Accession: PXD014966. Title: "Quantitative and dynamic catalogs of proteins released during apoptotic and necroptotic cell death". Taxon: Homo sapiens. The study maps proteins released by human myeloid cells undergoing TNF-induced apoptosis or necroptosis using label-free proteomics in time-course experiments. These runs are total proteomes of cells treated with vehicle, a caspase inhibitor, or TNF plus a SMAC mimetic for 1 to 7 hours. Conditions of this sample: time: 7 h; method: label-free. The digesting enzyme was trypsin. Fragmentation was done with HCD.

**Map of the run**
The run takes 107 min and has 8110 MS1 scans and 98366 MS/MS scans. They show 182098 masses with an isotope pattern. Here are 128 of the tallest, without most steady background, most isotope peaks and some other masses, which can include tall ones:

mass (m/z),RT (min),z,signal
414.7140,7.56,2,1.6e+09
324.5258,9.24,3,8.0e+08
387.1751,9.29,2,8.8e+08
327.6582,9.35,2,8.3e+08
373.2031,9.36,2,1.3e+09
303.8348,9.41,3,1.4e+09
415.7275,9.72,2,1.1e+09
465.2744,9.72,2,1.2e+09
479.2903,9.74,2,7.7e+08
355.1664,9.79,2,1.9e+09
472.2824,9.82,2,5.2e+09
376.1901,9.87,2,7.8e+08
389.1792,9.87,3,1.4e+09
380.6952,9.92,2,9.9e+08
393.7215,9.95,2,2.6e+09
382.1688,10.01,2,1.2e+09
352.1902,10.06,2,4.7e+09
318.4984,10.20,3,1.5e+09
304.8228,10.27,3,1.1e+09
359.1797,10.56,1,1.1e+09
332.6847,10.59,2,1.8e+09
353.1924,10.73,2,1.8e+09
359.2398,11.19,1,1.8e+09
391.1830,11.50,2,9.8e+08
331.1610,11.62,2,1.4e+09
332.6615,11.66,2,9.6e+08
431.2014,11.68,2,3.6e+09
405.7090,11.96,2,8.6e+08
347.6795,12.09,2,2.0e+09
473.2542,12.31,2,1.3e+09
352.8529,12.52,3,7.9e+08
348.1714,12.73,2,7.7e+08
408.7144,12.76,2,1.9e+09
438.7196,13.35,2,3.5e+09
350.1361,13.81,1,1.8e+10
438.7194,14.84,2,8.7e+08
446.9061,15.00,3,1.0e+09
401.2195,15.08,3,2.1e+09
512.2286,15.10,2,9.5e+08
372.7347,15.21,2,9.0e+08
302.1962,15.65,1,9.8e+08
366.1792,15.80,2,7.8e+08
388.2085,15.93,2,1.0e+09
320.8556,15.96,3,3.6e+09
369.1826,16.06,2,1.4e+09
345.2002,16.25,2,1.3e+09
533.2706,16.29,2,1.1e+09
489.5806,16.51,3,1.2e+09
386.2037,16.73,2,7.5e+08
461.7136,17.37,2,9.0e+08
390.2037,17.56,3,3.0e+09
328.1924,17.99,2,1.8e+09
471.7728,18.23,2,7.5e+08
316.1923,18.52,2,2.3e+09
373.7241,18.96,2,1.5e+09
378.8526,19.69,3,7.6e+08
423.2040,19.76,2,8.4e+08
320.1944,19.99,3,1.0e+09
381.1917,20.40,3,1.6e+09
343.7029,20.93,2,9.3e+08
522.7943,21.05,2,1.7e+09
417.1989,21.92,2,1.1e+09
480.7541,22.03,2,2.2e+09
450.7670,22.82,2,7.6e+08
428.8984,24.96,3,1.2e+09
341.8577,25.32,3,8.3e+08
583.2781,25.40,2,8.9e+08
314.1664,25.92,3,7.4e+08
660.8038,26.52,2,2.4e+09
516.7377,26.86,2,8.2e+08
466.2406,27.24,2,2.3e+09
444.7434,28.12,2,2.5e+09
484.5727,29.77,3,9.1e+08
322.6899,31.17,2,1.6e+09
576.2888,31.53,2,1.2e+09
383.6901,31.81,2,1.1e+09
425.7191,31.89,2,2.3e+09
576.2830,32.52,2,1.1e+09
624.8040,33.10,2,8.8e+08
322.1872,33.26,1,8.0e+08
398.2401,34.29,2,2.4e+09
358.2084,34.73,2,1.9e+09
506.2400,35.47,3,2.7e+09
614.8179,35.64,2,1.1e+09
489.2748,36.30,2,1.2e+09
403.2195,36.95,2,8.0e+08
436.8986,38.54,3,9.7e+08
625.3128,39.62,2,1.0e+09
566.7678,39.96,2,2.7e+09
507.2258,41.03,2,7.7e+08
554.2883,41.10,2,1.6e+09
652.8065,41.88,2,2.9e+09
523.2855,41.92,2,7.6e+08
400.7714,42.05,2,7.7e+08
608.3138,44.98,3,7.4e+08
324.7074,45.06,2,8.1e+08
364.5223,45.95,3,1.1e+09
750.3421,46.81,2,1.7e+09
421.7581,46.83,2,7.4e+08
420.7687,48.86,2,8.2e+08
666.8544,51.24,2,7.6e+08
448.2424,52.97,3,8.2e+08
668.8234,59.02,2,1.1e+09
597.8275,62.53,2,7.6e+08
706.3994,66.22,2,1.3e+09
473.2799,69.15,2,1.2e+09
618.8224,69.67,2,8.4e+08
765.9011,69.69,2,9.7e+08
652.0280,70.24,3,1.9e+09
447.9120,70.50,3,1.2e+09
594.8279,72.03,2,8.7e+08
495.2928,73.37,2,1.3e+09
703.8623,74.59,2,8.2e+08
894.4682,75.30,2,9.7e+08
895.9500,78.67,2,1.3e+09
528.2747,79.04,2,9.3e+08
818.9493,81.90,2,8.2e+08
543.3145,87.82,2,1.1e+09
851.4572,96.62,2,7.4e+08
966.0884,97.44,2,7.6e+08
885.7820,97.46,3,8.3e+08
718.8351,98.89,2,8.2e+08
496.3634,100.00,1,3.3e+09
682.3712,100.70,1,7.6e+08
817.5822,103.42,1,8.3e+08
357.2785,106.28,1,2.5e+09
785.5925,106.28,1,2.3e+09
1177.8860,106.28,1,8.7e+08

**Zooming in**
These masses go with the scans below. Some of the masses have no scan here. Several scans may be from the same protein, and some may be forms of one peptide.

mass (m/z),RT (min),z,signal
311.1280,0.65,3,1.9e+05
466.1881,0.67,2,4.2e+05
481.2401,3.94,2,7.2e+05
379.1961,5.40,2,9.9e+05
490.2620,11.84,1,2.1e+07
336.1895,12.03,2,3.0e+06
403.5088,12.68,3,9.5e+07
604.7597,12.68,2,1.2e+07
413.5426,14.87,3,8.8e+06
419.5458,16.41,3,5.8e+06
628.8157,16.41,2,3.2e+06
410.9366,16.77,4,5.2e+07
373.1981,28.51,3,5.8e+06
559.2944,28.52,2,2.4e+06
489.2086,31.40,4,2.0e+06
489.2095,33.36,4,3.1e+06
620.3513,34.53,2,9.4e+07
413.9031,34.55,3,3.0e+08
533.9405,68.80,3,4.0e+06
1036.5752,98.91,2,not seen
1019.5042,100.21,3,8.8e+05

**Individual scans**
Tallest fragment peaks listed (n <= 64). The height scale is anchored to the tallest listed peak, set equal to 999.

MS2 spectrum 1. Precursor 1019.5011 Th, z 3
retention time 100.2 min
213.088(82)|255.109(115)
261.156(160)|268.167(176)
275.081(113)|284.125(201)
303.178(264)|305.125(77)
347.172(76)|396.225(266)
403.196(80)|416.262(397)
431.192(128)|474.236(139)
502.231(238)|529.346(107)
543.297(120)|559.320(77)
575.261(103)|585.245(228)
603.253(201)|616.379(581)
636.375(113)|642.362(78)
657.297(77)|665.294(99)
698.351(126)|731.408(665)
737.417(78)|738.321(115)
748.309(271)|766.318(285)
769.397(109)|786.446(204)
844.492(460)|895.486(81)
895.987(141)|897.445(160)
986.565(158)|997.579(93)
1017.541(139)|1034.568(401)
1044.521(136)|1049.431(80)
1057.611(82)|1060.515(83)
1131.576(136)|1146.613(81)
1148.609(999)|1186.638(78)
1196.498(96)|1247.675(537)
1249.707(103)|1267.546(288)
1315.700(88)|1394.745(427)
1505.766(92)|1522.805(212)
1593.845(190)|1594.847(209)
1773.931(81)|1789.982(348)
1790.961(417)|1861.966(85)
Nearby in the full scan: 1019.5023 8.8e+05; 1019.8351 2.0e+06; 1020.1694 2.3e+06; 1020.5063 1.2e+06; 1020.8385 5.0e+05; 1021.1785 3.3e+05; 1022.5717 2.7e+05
Marked peaks:
* 303.178 = y2 +QR
* 416.262 = y3 +I
* 529.346 = y4 +I
* 616.379 = y5 +S
* 731.408 = y6 +D
* 844.492 = y7 +I
* 1034.568 = y8 +W(kyn)
* 1148.609 = y9 +N
* 1247.675 = y10 +V
* 1394.745 = y11 +F
* 1522.805 = y12 +Q
* 1593.845 = y13 +A
* 895.486 = y15++ +PV
* 275.081 = b3 +GGC(cam)
* 603.253 = b7
* 766.318 = b8 +Y
* 1049.431 = b11 +PDA
* 1196.498 = b12 +F
* 1267.546 = b13 +A
* 1017.541 = y8-NH3
* 1131.576 = y9-NH3
* 1505.766 = y12-NH3
* 585.245 = b7-H2O
* 748.309 = b8-H2O
* 575.261 = a7
* 738.321 = a8
* 213.088 = int. PD
* 268.167 = int. APV
* 284.125 = int. PDA
* 305.125 = int. NW(kyn)
* 347.172 = int. AQF
* 396.225 = int. PVAQ
* 431.192 = int. PDAF
* 502.231 = int. PDAFA
* 543.297 = int. PVAQF
* 642.362 = int. PVAQFV
* 895.987 = y15++ 13C
* 1594.847 = y13 13C
Sequences that fit:
- GGC(cam)ASGLYPDAFAPVAQFVNW(kyn)IDSIIQR [0.90]

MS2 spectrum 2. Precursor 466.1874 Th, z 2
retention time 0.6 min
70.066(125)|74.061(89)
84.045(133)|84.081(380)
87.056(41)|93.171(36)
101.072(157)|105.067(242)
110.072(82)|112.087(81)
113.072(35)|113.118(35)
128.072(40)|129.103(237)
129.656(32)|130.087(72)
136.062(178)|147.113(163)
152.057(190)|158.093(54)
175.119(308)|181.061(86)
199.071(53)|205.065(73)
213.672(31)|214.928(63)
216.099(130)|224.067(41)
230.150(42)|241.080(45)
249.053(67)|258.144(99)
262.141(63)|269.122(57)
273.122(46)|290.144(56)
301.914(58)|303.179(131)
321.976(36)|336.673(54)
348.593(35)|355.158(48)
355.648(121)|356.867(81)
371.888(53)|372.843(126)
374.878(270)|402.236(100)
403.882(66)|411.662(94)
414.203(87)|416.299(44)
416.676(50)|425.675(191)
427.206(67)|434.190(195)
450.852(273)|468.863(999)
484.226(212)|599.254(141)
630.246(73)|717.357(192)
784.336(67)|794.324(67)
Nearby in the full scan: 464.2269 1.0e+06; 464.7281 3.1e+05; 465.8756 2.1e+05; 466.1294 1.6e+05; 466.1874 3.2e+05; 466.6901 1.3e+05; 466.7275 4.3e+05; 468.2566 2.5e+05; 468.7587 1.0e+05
Marked peaks:
* 175.119 = y1 +R
* 290.144 = y2 +D
* 427.206 = y3 +H
* 484.226 = y4 +G
* 599.254 = y5 +D
* 784.336 = y7 +GQ
* 205.065 = b2 +M(ox)G
* 158.093 = y1-NH3
* 273.122 = y2-NH3
* 355.158 = y6-H2O++
* 355.648 = y6-NH3++
* 269.122 = b3-CH4SO
* 434.190 = p-CH4SO++
* 84.045 = imm Q-NH3
* 101.072 = imm Q
* 110.072 = imm H
* 112.087 = imm R-NH3
Sequences that fit:
- M(ox)GQDGHDR [0.99]

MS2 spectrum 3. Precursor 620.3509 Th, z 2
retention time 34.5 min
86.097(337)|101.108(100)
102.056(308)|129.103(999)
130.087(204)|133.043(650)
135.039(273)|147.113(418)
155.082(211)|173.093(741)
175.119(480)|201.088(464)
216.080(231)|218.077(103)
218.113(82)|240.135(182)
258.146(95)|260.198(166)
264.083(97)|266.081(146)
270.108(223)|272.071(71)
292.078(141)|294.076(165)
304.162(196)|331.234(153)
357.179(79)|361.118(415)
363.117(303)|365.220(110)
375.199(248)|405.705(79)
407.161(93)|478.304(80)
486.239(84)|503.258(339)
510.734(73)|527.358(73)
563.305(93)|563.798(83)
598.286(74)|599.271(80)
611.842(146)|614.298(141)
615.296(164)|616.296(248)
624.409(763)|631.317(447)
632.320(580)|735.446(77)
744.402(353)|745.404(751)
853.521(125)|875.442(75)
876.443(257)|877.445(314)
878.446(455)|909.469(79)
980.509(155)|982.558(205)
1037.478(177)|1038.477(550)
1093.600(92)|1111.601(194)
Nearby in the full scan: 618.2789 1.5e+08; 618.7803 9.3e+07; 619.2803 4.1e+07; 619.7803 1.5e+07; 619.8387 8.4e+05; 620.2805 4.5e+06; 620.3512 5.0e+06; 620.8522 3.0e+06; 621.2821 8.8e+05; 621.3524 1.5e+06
Marked peaks:
* 147.113 = y1 +K
* 260.198 = y2 +L
* 331.234 = y3 +A
* 527.358 = y5 +PV
* 624.409 = y6 +P
* 853.521 = y8 +TQ
* 982.558 = y9 +E
* 1111.601 = y10 +E
* 258.146 = b2 +KE
* 616.296 = b5 +ETQ
* 357.179 = b6++ +P
* 405.705 = b7++ +P
* 909.469 = b8 +V
* 980.509 = b9 +A
* 1093.600 = b10 +L
* 129.103 = y1-H2O
* 130.087 = y1-NH3
* 735.446 = y7-NH3
* 240.135 = b2-H2O
* 598.286 = b5-H2O
* 599.271 = b5-NH3
* 101.108 = a1
* 611.842 = p-NH3++
* 365.220 = int. PPVA
* 478.304 = int. PPVAL
* 86.097 = imm L/I
* 102.056 = imm E
Sequences that fit:
- KEETQPPVALK [0.99]

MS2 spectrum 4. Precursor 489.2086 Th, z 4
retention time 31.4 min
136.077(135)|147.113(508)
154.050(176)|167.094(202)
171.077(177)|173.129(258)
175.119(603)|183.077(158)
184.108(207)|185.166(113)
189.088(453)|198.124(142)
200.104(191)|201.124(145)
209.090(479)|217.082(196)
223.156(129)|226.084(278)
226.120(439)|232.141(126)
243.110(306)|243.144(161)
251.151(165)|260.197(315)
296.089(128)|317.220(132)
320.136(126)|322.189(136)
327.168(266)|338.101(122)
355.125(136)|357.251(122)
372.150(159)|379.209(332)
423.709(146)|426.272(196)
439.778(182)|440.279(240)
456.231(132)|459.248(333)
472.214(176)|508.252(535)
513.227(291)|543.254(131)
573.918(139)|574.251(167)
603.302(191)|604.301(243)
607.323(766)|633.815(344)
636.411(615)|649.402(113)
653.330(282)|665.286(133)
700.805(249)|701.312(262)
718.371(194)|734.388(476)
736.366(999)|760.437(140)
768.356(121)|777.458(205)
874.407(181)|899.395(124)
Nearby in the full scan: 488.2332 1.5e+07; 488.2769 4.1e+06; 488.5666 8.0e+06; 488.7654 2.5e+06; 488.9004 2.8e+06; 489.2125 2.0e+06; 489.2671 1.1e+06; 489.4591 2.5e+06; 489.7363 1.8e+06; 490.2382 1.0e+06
Marked peaks:
* 175.119 = y1 +R
* 322.189 = y2 +F
* 459.248 = y3 +H
* 653.330 = y4 +H(cam)
* 327.168 = y4++
* 768.356 = y5 +D
* 899.395 = y6 +M
* 543.254 = y8++ +SV
* 665.286 = y10++ +ED
* 700.805 = y11++ +A
* 513.227 = y12+++ +H
* 217.082 = b2 +SE
* 189.088 = a2
* 701.312 = y11++ 13C
Sequences that fit:
- SEEAHAEDSVMDH(cam)HFR [0.85]

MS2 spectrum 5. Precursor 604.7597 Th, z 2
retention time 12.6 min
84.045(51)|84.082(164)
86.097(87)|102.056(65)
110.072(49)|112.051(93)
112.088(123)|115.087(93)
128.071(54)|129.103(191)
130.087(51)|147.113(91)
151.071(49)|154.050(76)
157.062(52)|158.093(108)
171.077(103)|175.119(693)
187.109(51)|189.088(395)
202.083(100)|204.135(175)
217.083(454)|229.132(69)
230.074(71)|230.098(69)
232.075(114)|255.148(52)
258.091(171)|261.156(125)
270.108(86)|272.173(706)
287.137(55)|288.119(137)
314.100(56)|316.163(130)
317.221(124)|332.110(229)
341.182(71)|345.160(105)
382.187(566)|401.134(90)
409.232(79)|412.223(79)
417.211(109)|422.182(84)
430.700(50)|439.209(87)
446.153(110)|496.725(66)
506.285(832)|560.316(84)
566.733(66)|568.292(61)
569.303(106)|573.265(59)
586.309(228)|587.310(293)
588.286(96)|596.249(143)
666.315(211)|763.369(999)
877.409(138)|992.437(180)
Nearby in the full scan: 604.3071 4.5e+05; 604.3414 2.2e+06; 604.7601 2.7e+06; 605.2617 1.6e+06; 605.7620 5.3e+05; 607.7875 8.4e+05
Marked peaks:
* 175.119 = y1 +R
* 272.173 = y2 +P
* 409.232 = y3 +H
* 506.285 = y4 +P
* 666.315 = y5 +C(cam)
* 763.369 = y6 +P
* 382.187 = y6++
* 877.409 = y7 +N
* 439.209 = y7++
* 992.437 = y8 +D
* 496.725 = y8++
* 217.083 = b2 +SE
* 332.110 = b3 +D
* 446.153 = b4 +N
* 158.093 = y1-NH3
* 255.148 = y2-NH3
* 430.700 = y7-NH3++
* 314.100 = b3-H2O
* 189.088 = a2
* 596.249 = p-NH3++
* 230.098 = int. PC(cam)-CO
* 258.091 = int. PC(cam)
* 84.045 = imm E-H2O
* 102.056 = imm E
* 110.072 = imm H
* 112.088 = imm R-NH3
Sequences that fit:
- SEDNPC(cam)PHPR [0.99]

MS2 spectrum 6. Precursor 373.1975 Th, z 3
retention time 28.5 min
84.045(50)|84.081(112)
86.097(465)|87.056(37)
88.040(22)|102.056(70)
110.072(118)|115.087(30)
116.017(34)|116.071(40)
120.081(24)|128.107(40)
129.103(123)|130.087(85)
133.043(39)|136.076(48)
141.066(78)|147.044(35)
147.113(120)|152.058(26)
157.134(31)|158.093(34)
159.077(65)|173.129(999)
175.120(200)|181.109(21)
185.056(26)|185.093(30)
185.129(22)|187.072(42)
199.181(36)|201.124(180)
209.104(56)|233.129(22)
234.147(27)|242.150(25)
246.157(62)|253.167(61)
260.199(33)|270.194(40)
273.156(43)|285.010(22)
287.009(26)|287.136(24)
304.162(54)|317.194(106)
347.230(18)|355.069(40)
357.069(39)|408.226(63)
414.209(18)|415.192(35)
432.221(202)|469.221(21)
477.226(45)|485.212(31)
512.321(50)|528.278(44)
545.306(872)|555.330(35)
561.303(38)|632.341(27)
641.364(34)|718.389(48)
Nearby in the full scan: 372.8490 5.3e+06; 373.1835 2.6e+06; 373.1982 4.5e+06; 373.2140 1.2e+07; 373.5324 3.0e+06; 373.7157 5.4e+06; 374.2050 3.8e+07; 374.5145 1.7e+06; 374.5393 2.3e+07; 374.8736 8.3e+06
Marked peaks:
* 175.120 = y1 +R
* 246.157 = y2 +A
* 317.194 = y3 +A
* 477.226 = y4 +C(cam)
* 270.194 = b2 +LR
* 512.321 = b4 +IE
* 641.364 = b5 +E
* 158.093 = y1-NH3
* 253.167 = b2-NH3
* 84.045 = imm E-H2O
* 86.097 = imm L/I
* 102.056 = imm E
* 133.043 = imm C(cam)
Sequences that fit:
- LRIEEC(cam)AAR [0.99]

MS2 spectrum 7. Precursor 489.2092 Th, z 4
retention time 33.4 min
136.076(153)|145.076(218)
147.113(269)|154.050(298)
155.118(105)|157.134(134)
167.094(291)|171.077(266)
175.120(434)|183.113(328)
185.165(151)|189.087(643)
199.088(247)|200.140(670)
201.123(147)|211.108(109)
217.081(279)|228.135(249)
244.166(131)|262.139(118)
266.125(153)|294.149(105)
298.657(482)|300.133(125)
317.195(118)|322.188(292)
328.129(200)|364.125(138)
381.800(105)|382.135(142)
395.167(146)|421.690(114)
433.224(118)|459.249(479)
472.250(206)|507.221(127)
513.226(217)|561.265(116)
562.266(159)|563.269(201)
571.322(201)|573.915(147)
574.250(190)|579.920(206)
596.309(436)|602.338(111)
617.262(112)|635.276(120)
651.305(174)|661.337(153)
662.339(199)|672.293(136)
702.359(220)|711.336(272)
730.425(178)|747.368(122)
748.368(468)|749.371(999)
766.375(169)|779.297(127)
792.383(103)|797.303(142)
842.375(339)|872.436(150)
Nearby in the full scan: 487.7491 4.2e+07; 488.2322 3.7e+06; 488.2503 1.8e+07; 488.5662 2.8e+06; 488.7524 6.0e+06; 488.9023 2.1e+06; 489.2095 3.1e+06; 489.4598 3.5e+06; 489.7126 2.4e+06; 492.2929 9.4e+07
Same precursor as scan 4, but 2 min later. A modification may sit on another residue here, which would move the fragments between the two sites. Shared peaks include scan 4's b2, y1, y2, y3 and y12+++.
Marked peaks:
* 175.120 = y1 +R
* 322.188 = y2 +F
* 459.249 = y3 +H
* 596.309 = y4 +H
* 298.657 = y4++
* 711.336 = y5 +D
* 842.375 = y6 +M
* 421.690 = y6++
* 672.293 = y11++
* 513.226 = y12+++ +H(cam)
* 579.920 = y14+++ +EA
* 217.081 = b2 +SE
* 189.087 = a2
* 395.167 = int. EAH(cam)
Sequences that fit:
- SEEAH(cam)AEDSVMDHHFR [0.60]
- (cam)-SEEAHAEDSVMDHHFR [0.25]
The site of the modification is ambiguous.

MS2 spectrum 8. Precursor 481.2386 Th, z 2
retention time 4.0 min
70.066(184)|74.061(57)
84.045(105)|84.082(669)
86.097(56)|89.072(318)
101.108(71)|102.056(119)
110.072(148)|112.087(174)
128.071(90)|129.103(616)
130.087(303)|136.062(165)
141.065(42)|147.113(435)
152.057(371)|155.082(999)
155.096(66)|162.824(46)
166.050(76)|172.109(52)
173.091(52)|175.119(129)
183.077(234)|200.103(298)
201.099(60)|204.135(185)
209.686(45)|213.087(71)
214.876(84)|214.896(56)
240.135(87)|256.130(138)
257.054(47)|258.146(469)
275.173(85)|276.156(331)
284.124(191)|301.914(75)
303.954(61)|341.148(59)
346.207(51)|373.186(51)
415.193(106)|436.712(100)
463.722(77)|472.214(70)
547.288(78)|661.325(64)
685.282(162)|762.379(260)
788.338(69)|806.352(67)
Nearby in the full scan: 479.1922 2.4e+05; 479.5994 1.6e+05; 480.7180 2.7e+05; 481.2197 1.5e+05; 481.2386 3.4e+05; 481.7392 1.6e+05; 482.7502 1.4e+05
Marked peaks:
* 147.113 = y1 +K
* 204.135 = y2 +G
* 275.173 = y3 +A
* 346.207 = y4 +A
* 547.288 = y6 +SN
* 661.325 = y7 +N
* 762.379 = y8 +T
* 200.103 = b2 +AQ
* 415.193 = b4 +TN
* 129.103 = y1-H2O
* 130.087 = y1-NH3
* 258.146 = y3-NH3
* 436.712 = y9-H2O++
* 183.077 = b2-NH3
* 284.124 = b3-NH3
* 172.109 = a2
* 74.061 = imm T
* 84.045 = imm Q-NH3
* 84.082 = imm K-NH3
* 101.108 = imm K
Sequences that fit:
- AQTNSNAAGK [0.99]

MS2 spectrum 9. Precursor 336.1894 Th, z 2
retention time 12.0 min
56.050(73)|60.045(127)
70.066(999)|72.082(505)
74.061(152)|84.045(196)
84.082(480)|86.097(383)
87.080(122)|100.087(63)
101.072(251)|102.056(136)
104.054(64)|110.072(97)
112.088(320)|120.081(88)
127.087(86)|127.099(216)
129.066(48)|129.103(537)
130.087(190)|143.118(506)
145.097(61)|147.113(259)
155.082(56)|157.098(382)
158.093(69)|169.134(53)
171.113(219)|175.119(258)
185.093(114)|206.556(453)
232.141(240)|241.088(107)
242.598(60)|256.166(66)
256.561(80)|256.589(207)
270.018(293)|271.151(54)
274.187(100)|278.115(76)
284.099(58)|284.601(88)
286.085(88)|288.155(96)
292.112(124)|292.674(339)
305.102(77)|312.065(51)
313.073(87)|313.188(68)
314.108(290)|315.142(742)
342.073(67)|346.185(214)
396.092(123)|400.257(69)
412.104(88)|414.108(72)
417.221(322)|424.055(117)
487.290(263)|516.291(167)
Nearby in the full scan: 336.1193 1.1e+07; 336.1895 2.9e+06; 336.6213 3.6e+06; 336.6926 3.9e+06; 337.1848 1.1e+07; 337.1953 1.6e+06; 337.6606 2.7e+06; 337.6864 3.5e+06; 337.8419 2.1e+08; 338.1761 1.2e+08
Marked peaks:
* 147.113 = y1 +K
* 400.257 = y4 +GPV
* 487.290 = y5 +S
* 292.674 = y6++ +P
* 185.093 = b2 +SP
* 129.103 = y1-H2O
* 130.087 = y1-NH3
* 60.045 = a1
* 157.098 = a2
* 70.066 = imm P
* 72.082 = imm V
* 84.082 = imm K-NH3
Sequences that fit:
- SPSGPVK [0.95]

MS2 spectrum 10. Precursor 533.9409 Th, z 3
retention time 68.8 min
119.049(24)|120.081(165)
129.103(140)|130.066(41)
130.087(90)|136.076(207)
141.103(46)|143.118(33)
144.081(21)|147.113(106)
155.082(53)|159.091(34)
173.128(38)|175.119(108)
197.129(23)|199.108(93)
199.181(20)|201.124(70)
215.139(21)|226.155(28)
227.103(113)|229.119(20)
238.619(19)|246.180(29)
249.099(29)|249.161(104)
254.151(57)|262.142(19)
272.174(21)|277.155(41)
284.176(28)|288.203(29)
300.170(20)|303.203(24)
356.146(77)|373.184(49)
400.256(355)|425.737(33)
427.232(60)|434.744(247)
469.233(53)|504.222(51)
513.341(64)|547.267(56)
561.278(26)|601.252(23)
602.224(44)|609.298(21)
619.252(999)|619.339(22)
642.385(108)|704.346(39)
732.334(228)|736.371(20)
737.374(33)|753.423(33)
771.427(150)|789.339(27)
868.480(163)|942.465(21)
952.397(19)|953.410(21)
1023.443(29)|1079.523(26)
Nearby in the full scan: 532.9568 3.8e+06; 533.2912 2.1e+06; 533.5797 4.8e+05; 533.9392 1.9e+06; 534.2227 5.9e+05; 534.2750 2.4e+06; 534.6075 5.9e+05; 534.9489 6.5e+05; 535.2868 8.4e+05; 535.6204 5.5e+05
Marked peaks:
* 147.113 = y1 +K
* 246.180 = y2 +V
* 303.203 = y3 +G
* 400.256 = y4 +P
* 513.341 = y5 +L
* 642.385 = y6 +E
* 771.427 = y7 +E
* 868.480 = y8 +P
* 434.744 = y8++
* 373.184 = b3 +RDT
* 504.222 = b4 +M
* 619.252 = b5 +D
* 732.334 = b6 +L
* 129.103 = y1-H2O
* 130.087 = y1-NH3
* 753.423 = y7-H2O
* 425.737 = y8-H2O++
* 602.224 = b5-NH3
* 704.346 = a6
* 155.082 = int. PG
* 199.108 = int. PE-CO
* 201.124 = int. DL-CO
* 227.103 = int. PE
* 229.119 = int. DL
* 254.151 = int. PGV
* 356.146 = int. PEE
* 469.233 = int. LPEE
Sequences that fit:
- RDTMDLPEELPGVK [0.99]

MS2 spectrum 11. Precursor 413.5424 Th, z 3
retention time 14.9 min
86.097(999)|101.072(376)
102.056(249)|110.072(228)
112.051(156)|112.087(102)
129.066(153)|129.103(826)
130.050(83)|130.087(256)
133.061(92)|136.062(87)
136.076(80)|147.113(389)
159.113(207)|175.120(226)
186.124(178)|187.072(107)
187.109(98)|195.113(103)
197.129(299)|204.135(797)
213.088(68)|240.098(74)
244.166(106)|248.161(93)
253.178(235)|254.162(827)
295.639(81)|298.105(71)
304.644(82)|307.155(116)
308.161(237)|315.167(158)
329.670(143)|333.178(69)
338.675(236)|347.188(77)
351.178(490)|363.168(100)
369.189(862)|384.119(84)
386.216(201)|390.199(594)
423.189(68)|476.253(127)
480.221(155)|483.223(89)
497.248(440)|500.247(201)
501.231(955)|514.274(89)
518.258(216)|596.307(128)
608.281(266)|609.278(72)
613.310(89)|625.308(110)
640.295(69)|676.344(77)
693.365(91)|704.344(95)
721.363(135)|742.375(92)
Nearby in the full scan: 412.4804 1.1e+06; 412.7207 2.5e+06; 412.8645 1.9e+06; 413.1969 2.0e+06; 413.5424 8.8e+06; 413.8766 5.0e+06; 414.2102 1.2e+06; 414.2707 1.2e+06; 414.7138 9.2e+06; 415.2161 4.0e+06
Marked peaks:
* 147.113 = y1 +K
* 204.135 = y2 +G
* 333.178 = y3 +E
* 390.199 = y4 +G
* 518.258 = y5 +Q
* 742.375 = y7 +Q(-nh3)L
* 254.162 = b2 +RP
* 369.189 = b3 +D
* 497.248 = b4 +Q
* 608.281 = b5 +Q(-nh3)
* 304.644 = b5++
* 721.363 = b6 +L
* 129.103 = y1-H2O
* 130.087 = y1-NH3
* 186.124 = y2-H2O
* 187.109 = y2-NH3
* 315.167 = y3-H2O
* 500.247 = y5-H2O
* 501.231 = y5-NH3
* 351.178 = b3-H2O
* 480.221 = b4-NH3
* 295.639 = b5-H2O++
* 704.344 = b6-NH3
* 693.365 = a6
* 187.072 = int. GE
* 213.088 = int. PD
* 240.098 = int. QQ(-nh3)
* 86.097 = imm L/I
* 101.072 = imm Q
* 102.056 = imm E
* 112.087 = imm R-NH3
Sequences that fit:
- RPDQQ(-nh3)LQGEGK [0.60]
- RPDQ(-nh3)QLQGEGK [0.10]
The site of the modification is ambiguous.

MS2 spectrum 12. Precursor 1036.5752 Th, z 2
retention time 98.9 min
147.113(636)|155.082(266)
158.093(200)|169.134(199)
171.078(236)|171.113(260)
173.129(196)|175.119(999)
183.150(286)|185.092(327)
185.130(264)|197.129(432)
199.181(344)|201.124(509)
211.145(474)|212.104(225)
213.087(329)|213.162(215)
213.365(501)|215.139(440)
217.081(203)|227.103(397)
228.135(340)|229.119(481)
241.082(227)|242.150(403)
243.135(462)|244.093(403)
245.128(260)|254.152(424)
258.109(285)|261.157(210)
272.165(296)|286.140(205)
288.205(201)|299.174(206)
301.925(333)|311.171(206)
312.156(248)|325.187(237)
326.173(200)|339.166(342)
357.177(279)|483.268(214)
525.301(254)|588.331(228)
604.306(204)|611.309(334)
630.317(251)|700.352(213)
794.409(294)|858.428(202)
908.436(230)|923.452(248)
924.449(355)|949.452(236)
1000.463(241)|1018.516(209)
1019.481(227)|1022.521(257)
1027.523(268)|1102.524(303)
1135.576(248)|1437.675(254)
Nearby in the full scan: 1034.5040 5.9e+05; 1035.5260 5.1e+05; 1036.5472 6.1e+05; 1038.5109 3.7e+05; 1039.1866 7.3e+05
Marked peaks: none made
Sequences that fit: no reliable match

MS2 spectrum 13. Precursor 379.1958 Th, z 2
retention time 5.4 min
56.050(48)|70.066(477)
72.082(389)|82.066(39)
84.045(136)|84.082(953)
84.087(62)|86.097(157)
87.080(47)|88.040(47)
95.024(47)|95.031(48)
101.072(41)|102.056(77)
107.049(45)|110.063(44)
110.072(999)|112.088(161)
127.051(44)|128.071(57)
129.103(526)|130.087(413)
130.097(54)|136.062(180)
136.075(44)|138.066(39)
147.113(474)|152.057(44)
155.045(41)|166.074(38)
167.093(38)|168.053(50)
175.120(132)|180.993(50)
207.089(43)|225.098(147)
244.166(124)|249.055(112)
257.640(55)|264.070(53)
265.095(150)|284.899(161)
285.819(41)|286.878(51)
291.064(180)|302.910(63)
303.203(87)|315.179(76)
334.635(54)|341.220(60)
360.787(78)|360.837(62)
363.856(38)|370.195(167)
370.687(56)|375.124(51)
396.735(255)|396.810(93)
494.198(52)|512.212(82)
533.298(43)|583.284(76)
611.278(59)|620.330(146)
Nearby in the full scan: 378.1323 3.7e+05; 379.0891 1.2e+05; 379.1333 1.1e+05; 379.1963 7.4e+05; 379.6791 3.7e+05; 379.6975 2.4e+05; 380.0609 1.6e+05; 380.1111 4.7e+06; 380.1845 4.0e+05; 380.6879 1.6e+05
Marked peaks:
* 147.113 = y1 +K
* 303.203 = y3 +GV
* 533.298 = y5 +TE
* 620.330 = y6 +S
* 225.098 = b2 +HS
* 512.212 = b5 +TEG
* 611.278 = b6 +V
* 129.103 = y1-H2O
* 130.087 = y1-NH3
* 207.089 = b2-H2O
* 494.198 = b5-H2O
* 583.284 = a6
* 370.195 = p-H2O++
* 370.687 = p-NH3++
* 72.082 = imm V
* 84.045 = imm E-H2O
* 84.082 = imm K-NH3
* 102.056 = imm E
* 110.072 = imm H
Sequences that fit:
- HSTEGVK [0.98]

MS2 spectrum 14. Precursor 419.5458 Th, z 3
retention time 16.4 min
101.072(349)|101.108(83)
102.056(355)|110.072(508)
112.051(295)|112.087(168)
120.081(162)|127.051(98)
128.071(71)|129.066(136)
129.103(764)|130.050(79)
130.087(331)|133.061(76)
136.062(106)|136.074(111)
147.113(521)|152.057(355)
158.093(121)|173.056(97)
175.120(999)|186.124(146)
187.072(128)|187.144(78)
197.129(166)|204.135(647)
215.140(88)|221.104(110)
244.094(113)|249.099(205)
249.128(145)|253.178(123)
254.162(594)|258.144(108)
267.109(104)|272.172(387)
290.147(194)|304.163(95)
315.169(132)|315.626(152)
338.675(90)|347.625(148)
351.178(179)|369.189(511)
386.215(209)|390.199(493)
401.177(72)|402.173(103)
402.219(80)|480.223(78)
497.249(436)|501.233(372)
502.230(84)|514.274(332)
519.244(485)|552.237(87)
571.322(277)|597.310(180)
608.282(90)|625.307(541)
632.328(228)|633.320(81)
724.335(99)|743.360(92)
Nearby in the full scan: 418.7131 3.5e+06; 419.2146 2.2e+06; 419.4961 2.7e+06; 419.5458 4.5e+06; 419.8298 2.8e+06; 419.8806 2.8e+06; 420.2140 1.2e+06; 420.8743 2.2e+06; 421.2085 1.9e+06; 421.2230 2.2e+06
Marked peaks:
* 147.113 = y1 +K
* 204.135 = y2 +G
* 390.199 = y4 +GE
* 519.244 = y5 +Q(deam)
* 632.328 = y6 +L
* 254.162 = b2 +RP
* 369.189 = b3 +D
* 497.249 = b4 +Q
* 249.128 = b4++
* 625.307 = b5 +Q
* 129.103 = y1-H2O
* 130.087 = y1-NH3
* 186.124 = y2-H2O
* 315.169 = y3-H2O
* 501.233 = y5-H2O
* 743.360 = y7-NH3
* 351.178 = b3-H2O
* 480.223 = b4-NH3
* 608.282 = b5-NH3
* 597.310 = a5
* 187.072 = int. Q(deam)G
* 244.094 = int. DQ
* 101.072 = imm Q
* 101.108 = imm K
* 102.056 = imm E
* 112.087 = imm R-NH3
Sequences that fit:
- RPDQQLQ(deam)GEGK [0.99]

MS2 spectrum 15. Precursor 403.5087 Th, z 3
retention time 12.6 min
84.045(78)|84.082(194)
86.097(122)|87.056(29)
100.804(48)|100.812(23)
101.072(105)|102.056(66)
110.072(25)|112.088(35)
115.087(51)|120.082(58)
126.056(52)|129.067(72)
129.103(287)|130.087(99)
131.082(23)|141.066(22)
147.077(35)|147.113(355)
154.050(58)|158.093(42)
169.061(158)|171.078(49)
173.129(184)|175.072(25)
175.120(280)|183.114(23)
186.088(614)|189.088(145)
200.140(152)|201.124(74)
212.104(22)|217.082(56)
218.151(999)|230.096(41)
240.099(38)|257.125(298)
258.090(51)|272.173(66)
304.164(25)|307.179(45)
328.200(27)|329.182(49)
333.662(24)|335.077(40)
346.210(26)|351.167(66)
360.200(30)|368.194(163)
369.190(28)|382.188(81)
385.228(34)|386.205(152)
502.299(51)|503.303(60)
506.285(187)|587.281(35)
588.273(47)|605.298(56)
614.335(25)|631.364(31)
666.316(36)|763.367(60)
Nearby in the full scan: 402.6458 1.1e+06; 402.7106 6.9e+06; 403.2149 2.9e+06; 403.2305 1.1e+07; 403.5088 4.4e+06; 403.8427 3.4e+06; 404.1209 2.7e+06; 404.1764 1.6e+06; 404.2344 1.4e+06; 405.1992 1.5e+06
Same neutral mass as scan 5, in a different charge state and at about the same time. Recurring here: that scan's b2, y1, y2, y4, y5, y6 and y6++.
Marked peaks:
* 175.120 = y1 +R
* 272.173 = y2 +P
* 506.285 = y4 +PH
* 666.316 = y5 +C(cam)
* 333.662 = y5++
* 763.367 = y6 +P
* 382.188 = y6++
* 217.082 = b2 +SE
* 158.093 = y1-NH3
* 189.088 = a2
* 84.045 = imm E-H2O
* 87.056 = imm N
* 102.056 = imm E
* 110.072 = imm H
* 112.088 = imm R-NH3
Sequences that fit:
- SEDNPC(cam)PHPR [0.99]

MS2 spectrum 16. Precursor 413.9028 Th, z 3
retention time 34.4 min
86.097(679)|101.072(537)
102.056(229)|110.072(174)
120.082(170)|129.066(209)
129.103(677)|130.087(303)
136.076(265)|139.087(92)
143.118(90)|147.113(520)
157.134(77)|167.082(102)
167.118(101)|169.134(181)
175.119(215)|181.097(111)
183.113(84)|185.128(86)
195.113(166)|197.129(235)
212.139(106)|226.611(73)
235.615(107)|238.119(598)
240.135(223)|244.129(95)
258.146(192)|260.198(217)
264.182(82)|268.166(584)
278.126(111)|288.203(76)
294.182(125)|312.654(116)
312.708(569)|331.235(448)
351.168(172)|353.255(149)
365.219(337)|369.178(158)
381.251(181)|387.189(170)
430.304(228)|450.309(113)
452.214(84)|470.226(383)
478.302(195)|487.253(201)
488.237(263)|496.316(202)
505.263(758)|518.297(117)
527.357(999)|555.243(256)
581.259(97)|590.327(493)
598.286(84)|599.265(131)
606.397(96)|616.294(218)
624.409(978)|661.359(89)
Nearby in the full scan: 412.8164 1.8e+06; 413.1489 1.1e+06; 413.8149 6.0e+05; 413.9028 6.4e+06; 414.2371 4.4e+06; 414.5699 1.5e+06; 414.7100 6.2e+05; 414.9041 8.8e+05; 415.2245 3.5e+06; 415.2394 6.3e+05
The same neutral mass as scan 3, at another charge and at about the same time. The peaks in common include scan 3's b2, b5, y1, y2, y3, y5 and y6.
Marked peaks:
* 147.113 = y1 +K
* 260.198 = y2 +L
* 331.235 = y3 +A
* 430.304 = y4 +V
* 527.357 = y5 +P
* 264.182 = y5++
* 624.409 = y6 +P
* 312.708 = y6++
* 258.146 = b2 +KE
* 387.189 = b3 +E
* 488.237 = b4 +T
* 616.294 = b5 +Q
* 129.103 = y1-H2O
* 130.087 = y1-NH3
* 240.135 = b2-H2O
* 369.178 = b3-H2O
* 470.226 = b4-H2O
* 235.615 = b4-H2O++
* 598.286 = b5-H2O
* 599.265 = b5-NH3
* 157.134 = int. AL-CO
* 167.118 = int. PP-CO
* 169.134 = int. PV-CO
* 185.128 = int. AL
* 195.113 = int. PP
* 197.129 = int. PV
* 268.166 = int. PVA
* 294.182 = int. PPV
* 365.219 = int. PPVA
* 381.251 = int. PVAL
* 478.302 = int. PPVAL
* 86.097 = imm L/I
* 101.072 = imm Q
* 102.056 = imm E
Sequences that fit:
- KEETQPPVALK [0.99]

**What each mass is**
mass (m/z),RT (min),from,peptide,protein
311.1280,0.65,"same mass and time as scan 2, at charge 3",M(ox)GQDGHDR,MMUT
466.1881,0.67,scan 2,M(ox)GQDGHDR,MMUT
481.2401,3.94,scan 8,AQTNSNAAGK,SERBP1
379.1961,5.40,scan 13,HSTEGVK,PAPOLA
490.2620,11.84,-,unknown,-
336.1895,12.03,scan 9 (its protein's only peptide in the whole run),SPSGPVK,C2orf49 (rests on one peptide)
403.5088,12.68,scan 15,SEDNPC(cam)PHPR,ELANE
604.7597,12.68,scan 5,SEDNPC(cam)PHPR,ELANE
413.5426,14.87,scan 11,RPDQQ(-nh3)LQGEGK (uncertain),"SERBP1, if the peptide is right"
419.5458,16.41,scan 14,RPDQQLQ(deam)GEGK,SERBP1
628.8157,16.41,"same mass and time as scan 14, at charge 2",RPDQQLQ(deam)GEGK,SERBP1
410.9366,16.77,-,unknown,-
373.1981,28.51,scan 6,LRIEEC(cam)AAR,MMUT
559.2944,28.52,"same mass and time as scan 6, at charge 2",LRIEEC(cam)AAR,MMUT
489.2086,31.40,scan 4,SEEAHAEDSVMDH(cam)HFR,SERBP1
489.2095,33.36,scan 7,SEEAH(cam)AEDSVMDHHFR (uncertain),"SERBP1, if the peptide is right"
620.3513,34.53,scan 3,KEETQPPVALK,SERBP1
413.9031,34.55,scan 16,KEETQPPVALK,SERBP1
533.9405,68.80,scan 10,RDTMDLPEELPGVK,MMUT
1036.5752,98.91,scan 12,unknown,-
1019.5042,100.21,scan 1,GGC(cam)ASGLYPDAFAPVAQFVNW(kyn)IDSIIQR,ELANE

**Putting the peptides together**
- Scans 1, 5 and 15: 2 peptides of Neutrophil elastase (ELANE, P08246). These scans cover residues 221-258 of its 267 residues.
- Scans 2, 6 and 10: 3 peptides of Methylmalonyl-CoA mutase, mitochondrial (MMUT, P22033). These scans cover residues 76-89, 466-474 and 622-629 of its 750 residues.
- Scans 3, 4, 8, 14 and 16: 4 peptides of SERPINE1 mRNA-binding protein 1 (SERBP1, Q8NC51). These scans cover residues 59-68, 92-102, 112-122 and 330-345 of its 408 residues. Scans 7 and 11 may belong here too.